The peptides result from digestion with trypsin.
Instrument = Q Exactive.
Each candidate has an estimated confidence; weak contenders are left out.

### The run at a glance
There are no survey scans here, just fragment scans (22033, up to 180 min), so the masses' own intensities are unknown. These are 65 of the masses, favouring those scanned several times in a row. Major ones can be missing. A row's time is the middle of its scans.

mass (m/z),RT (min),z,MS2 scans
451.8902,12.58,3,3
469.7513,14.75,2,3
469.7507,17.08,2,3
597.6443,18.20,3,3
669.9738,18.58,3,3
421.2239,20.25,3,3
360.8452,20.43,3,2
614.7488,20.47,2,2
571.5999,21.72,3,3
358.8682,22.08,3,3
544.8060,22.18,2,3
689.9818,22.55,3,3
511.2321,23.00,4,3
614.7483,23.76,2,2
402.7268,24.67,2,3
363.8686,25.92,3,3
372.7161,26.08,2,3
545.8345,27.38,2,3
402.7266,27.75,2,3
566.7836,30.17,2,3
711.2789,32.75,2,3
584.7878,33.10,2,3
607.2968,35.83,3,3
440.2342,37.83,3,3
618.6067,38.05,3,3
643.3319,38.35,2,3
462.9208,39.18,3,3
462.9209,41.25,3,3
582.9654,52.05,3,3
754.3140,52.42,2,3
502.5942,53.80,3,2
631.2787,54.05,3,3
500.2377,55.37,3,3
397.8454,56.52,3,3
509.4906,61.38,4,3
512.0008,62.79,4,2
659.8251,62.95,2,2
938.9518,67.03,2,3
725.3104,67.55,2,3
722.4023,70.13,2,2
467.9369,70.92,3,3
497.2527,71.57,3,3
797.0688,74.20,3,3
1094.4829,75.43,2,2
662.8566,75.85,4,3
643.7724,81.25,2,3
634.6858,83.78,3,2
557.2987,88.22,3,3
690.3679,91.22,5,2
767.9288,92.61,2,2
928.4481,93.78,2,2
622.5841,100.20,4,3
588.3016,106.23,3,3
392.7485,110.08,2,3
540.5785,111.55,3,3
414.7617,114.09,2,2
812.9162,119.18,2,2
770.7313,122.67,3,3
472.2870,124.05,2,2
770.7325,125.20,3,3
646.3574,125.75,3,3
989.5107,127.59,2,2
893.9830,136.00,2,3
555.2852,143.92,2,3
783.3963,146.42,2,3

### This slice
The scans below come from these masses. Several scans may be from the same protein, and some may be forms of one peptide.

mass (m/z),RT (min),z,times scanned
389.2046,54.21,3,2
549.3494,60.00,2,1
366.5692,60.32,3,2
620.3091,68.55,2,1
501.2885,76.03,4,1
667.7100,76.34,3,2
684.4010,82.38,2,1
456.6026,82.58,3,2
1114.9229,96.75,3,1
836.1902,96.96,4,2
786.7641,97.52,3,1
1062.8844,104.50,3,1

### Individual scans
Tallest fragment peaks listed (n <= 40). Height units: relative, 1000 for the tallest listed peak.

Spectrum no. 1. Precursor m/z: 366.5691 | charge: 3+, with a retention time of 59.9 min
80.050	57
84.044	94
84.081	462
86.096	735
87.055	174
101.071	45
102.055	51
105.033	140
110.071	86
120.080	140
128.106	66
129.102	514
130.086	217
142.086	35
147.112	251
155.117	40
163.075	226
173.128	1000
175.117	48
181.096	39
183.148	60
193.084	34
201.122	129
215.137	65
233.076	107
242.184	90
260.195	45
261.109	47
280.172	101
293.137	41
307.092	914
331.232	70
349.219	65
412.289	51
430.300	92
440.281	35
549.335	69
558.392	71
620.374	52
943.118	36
Proposed peptide: SIEPLKVALK [98%]
Assignments: {"immonium E-H2O": 84.044, "immonium K-NH3": 84.081, "immonium L/I": 86.096, "immonium E": 102.055, "y1-H2O": 129.102, "y1-NH3": 130.086, "y1": 147.112, "a2": 173.128, "b2": 201.122, "y2-H2O": 242.184, "y2": 260.195, "y3": 331.232, "y4-H2O": 412.289, "y4": 430.300, "y8-H2O^2": 440.281, "y5": 558.392}

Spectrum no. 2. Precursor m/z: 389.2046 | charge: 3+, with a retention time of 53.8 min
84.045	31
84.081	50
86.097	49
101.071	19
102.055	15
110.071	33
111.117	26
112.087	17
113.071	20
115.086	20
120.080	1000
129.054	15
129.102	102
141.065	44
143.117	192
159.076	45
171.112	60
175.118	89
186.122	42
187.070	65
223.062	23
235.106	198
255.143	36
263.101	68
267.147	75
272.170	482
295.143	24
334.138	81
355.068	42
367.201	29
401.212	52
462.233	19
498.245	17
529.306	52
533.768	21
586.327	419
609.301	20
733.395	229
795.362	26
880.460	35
Proposed peptide: VADFFGKEPR [99%]
Assignments: {"immonium E-H2O": 84.045, "immonium K-NH3": 84.081, "immonium E": 102.055, "immonium R-NH3": 112.087, "immonium F": 120.080, "a2": 143.117, "AD-CO internal": 159.076, "b2": 171.112, "y1": 175.118, "GK internal": 186.122, "AD internal": 187.070, "DF-CO internal": 235.106, "y2-NH3": 255.143, "DF internal": 263.101, "FF-CO internal": 267.147, "y2": 272.170, "FF internal": 295.143, "ADF internal": 334.138, "y6^2": 367.201, "y3": 401.212, "FGKE internal": 462.233, "y8^2": 498.245, "y4": 529.306, "y9^2": 533.768, "y5": 586.327, "y6": 733.395, "y7": 880.460}

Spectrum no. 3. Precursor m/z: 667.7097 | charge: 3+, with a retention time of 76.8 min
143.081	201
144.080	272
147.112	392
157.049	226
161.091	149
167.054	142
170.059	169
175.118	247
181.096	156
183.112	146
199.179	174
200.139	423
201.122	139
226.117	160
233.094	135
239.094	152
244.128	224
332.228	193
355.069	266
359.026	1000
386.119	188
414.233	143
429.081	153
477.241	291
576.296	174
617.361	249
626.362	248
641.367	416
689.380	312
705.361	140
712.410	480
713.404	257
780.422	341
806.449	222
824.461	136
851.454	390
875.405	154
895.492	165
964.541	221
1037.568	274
Proposed peptide: RIINEPTAAALAYGLDKGK [99%]
Assignments: {"y1": 147.112, "TAA-H2O internal": 226.117, "TAA internal": 244.128, "y3": 332.228, "GLDK internal": 414.233, "y6": 617.361, "b5": 626.362, "y7": 780.422, "b7-H2O": 806.449, "b7": 824.461, "y8": 851.454, "b8": 895.492, "y9": 964.541, "b10": 1037.568}

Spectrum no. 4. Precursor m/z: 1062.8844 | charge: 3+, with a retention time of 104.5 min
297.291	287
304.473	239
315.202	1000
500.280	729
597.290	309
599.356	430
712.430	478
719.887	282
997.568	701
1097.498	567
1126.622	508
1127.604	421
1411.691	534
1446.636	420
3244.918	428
Proposed peptide: VLENAEGDRTTPSIIAYTQEGEVLVGQPAK picked at isotope +1 [55%]
Assignments: {"y3": 315.202, "y5": 500.280, "y6": 599.356, "y7": 712.430, "y10": 997.568, "y11": 1126.622}

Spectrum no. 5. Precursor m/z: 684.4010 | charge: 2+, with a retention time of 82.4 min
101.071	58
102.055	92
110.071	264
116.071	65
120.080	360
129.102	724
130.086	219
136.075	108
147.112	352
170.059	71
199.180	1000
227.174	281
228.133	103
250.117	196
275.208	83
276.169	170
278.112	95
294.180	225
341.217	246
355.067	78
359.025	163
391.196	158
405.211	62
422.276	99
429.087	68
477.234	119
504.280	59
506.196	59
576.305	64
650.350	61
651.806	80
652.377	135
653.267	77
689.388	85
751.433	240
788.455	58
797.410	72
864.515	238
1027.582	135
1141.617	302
Proposed peptide: LINYLVTEFKK [99%]
Assignments: {"immonium E": 102.055, "immonium F": 120.080, "y1-H2O": 129.102, "y1-NH3": 130.086, "immonium Y": 136.075, "y1": 147.112, "a2": 199.180, "b2": 227.174, "IN internal": 228.133, "NY-CO internal": 250.117, "y2": 275.208, "FK internal": 276.169, "NY internal": 278.112, "b3": 341.217, "INY internal": 391.196, "EFK internal": 405.211, "y3": 422.276, "VTEF internal": 477.234, "b4": 504.280, "y6": 751.433, "y7": 864.515, "y8": 1027.582, "y9": 1141.617}

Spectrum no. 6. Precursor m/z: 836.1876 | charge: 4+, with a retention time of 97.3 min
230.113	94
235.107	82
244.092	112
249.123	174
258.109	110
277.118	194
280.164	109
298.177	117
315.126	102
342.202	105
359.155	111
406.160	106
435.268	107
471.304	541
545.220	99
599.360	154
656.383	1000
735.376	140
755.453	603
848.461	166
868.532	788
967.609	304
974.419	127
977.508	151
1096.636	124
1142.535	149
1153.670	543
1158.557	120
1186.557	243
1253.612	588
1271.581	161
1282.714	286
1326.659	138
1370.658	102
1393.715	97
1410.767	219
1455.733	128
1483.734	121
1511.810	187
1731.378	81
Proposed peptide: VLENAEGDRTTPSIIAYTQEGEVLVGQPAKR [99%]
Assignments: {"TQ internal": 230.113, "AY internal": 235.107, "EN internal": 244.092, "QE internal": 258.109, "PSI-H2O internal": 280.164, "PSI internal": 298.177, "b3": 342.202, "TQE internal": 359.155, "y4": 471.304, "y5": 599.360, "y6": 656.383, "y7": 755.453, "y8": 868.532, "y9": 967.609, "y10": 1096.636, "y11": 1153.670, "b11": 1186.557, "y12": 1282.714, "b13": 1370.658, "y13": 1410.767, "a14": 1455.733, "b14": 1483.734, "y14": 1511.810}

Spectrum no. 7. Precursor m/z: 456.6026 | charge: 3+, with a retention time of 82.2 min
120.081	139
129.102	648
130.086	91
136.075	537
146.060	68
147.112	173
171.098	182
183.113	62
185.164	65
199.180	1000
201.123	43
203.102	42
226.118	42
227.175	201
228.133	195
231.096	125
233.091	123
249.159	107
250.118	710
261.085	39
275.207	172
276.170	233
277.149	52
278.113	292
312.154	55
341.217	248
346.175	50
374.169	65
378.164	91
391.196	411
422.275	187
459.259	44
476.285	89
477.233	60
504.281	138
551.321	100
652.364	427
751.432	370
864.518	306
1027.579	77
The same neutral mass as scan 5, in a different charge state and at about the same time. Shared peaks include that scan's b3, b4, y1, y2, y3, y6, y7 and y8.
Proposed peptide: LINYLVTEFKK [99%]
Assignments: {"immonium F": 120.081, "y1-H2O": 129.102, "y1-NH3": 130.086, "immonium Y": 136.075, "y1": 147.112, "VT-H2O internal": 183.113, "a2": 199.180, "VT internal": 201.123, "TE-CO internal": 203.102, "b2": 227.175, "IN internal": 228.133, "TE internal": 231.096, "NY-CO internal": 250.118, "y2": 275.207, "FK internal": 276.170, "NY internal": 278.113, "b3": 341.217, "TEF internal": 378.164, "INY internal": 391.196, "y3": 422.275, "a4": 476.285, "VTEF internal": 477.233, "b4": 504.281, "y4": 551.321, "y5": 652.364, "y6": 751.432, "y7": 864.518, "y8": 1027.579}

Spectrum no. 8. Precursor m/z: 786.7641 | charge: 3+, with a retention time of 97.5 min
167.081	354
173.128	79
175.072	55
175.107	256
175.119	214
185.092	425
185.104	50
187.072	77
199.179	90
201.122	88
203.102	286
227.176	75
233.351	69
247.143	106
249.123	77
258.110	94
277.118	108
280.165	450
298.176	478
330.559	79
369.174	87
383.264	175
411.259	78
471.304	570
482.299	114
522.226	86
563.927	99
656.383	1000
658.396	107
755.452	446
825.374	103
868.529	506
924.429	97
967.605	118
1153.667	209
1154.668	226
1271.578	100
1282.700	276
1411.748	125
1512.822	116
Relative to scan 6, the neutral mass is about 983.45 Da lighter. Recurring here: that scan's y4, y6, y7, y8, y9, y11 and y12. Shifted by that mass: that scan's b11 to 203.102 (b2 here).
Proposed peptide: TTPSIIAYTQEGEVLVGQPAKR [90%]
Assignments: {"SI-CO internal": 173.128, "a2": 175.107, "y1": 175.119, "b2-H2O": 185.092, "EG internal": 187.072, "II-CO internal": 199.179, "SI internal": 201.122, "b2": 203.102, "II internal": 227.176, "QE internal": 258.110, "PSI-H2O internal": 280.165, "PSI internal": 298.176, "b4-H2O": 369.174, "PSII internal": 411.259, "y4": 471.304, "PSIIA internal": 482.299, "y6": 656.383, "y7": 755.452, "y8": 868.529, "y9": 967.605, "y11": 1153.667, "y11 iso1": 1154.668, "y12": 1282.700}

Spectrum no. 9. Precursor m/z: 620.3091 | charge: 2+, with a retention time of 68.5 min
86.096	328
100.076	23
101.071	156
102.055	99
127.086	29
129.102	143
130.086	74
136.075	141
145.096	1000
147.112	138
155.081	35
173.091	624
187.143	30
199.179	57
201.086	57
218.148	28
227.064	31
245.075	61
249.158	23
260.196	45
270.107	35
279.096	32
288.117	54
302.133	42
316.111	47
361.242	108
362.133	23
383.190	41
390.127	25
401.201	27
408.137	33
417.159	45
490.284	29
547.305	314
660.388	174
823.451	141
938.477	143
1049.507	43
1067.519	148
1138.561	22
Proposed peptide: TAEDYLGETIK [99%]
Assignments: {"immonium L/I": 86.096, "immonium E": 102.055, "y1-H2O": 129.102, "y1-NH3": 130.086, "immonium Y": 136.075, "a2": 145.096, "y1": 147.112, "b2-H2O": 155.081, "b2": 173.091, "AE internal": 201.086, "ED-H2O internal": 227.064, "ED internal": 245.075, "y2": 260.196, "GET-H2O internal": 270.107, "DY internal": 279.096, "GET internal": 288.117, "b3": 302.133, "AED internal": 316.111, "y3": 361.242, "EDY-H2O internal": 390.127, "LGET internal": 401.201, "EDY internal": 408.137, "b4": 417.159, "y4": 490.284, "y5": 547.305, "y6": 660.388, "y7": 823.451, "y8": 938.477, "y9-H2O": 1049.507, "y9": 1067.519, "y10": 1138.561}

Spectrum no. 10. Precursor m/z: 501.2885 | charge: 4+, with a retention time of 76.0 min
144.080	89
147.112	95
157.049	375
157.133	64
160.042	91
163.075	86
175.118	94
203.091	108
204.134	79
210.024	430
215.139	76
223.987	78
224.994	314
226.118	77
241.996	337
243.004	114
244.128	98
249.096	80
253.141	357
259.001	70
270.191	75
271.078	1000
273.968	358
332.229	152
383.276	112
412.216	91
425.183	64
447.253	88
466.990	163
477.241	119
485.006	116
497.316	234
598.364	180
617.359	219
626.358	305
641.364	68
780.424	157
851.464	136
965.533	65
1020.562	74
Proposed peptide: RIINEPTAAALAYGLDKGK picked at isotope +1 [99%]
Assignments: {"y1": 147.112, "y2": 204.134, "TAA-H2O internal": 226.118, "TAA internal": 244.128, "b2": 270.191, "y3": 332.229, "b3": 383.276, "PTAAA internal": 412.216, "y4": 447.253, "b4": 497.316, "a5": 598.364, "y6": 617.359, "b5": 626.358, "y7": 780.424, "y8": 851.464}

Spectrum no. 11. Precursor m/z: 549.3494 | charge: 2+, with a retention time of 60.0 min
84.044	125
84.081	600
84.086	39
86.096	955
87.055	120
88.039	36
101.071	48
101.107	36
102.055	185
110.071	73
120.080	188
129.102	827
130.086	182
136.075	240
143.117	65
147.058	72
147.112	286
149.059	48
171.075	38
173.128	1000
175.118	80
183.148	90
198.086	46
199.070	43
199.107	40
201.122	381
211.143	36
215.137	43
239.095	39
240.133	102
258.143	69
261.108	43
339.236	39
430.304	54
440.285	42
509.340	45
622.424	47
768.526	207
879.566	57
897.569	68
Same neutral mass as scan 1, in a different charge state and at about the same time. Shared peaks include that scan's b2, y1 and y4.
Proposed peptide: SIEPLKVALK [65%]
Assignments: {"immonium E-H2O": 84.044, "immonium K-NH3": 84.081, "immonium L/I": 86.096, "immonium K": 101.107, "immonium E": 102.055, "y1-H2O": 129.102, "y1-NH3": 130.086, "y1": 147.112, "a2": 173.128, "PL-CO internal": 183.148, "b2": 201.122, "PL internal": 211.143, "PLK internal": 339.236, "y4": 430.304, "y8-H2O^2": 440.285, "PLKVA internal": 509.340, "PLKVAL internal": 622.424, "y7": 768.526, "y8-H2O": 879.566, "y8": 897.569}

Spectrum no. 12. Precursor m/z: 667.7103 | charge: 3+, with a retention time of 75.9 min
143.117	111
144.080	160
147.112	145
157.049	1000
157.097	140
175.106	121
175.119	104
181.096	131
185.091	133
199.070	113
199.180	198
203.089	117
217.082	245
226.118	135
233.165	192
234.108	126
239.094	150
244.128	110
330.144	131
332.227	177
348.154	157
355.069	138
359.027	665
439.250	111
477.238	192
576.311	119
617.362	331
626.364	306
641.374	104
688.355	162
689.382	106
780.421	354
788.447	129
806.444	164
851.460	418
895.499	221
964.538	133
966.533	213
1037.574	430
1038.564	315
Same precursor as scan 3. The peaks in common include scan 3's b8, b10, y1, y3, y6, y7, y8 and y9.
Proposed peptide: RIINEPTAAALAYGLDKGK [99%]
Assignments: {"y1": 147.112, "TAA-H2O internal": 226.118, "TAA internal": 244.128, "y3": 332.227, "b8-H2O^2": 439.250, "y6": 617.362, "b5": 626.364, "y7": 780.421, "b7-H2O": 806.444, "y8": 851.460, "b8": 895.499, "y9": 964.538, "b9": 966.533, "b10": 1037.574}

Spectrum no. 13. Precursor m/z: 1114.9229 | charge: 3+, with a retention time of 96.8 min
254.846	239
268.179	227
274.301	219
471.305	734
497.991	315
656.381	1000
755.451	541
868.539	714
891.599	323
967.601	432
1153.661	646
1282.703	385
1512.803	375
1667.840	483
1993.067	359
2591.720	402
Proposed peptide: VLENAEGDRTTPSIIAYTQEGEVLVGQPAKR picked at isotope +1 [80%]; or VLENAEGDRTTPSIIAYTQ(deam)EGEVLVGQPAKR [10%]
Assignments (best match): {"y4": 471.305, "y6": 656.381, "y7": 755.451, "y8": 868.539, "y9": 967.601, "y11": 1153.661, "y12": 1282.703, "b16": 1667.840}

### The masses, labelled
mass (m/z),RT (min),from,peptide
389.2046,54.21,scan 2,VADFFGKEPR
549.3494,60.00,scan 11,SIEPLKVALK (uncertain)
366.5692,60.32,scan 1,SIEPLKVALK
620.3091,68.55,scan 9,TAEDYLGETIK
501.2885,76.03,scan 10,RIINEPTAAALAYGLDKGK picked at isotope +1
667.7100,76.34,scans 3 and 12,RIINEPTAAALAYGLDKGK
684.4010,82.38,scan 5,LINYLVTEFKK
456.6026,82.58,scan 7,LINYLVTEFKK
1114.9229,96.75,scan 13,VLENAEGDRTTPSIIAYTQEGEVLVGQPAKR picked at isotope +1 (uncertain)
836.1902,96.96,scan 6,VLENAEGDRTTPSIIAYTQEGEVLVGQPAKR
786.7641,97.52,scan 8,TTPSIIAYTQEGEVLVGQPAKR
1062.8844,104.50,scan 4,VLENAEGDRTTPSIIAYTQEGEVLVGQPAK picked at isotope +1 (uncertain)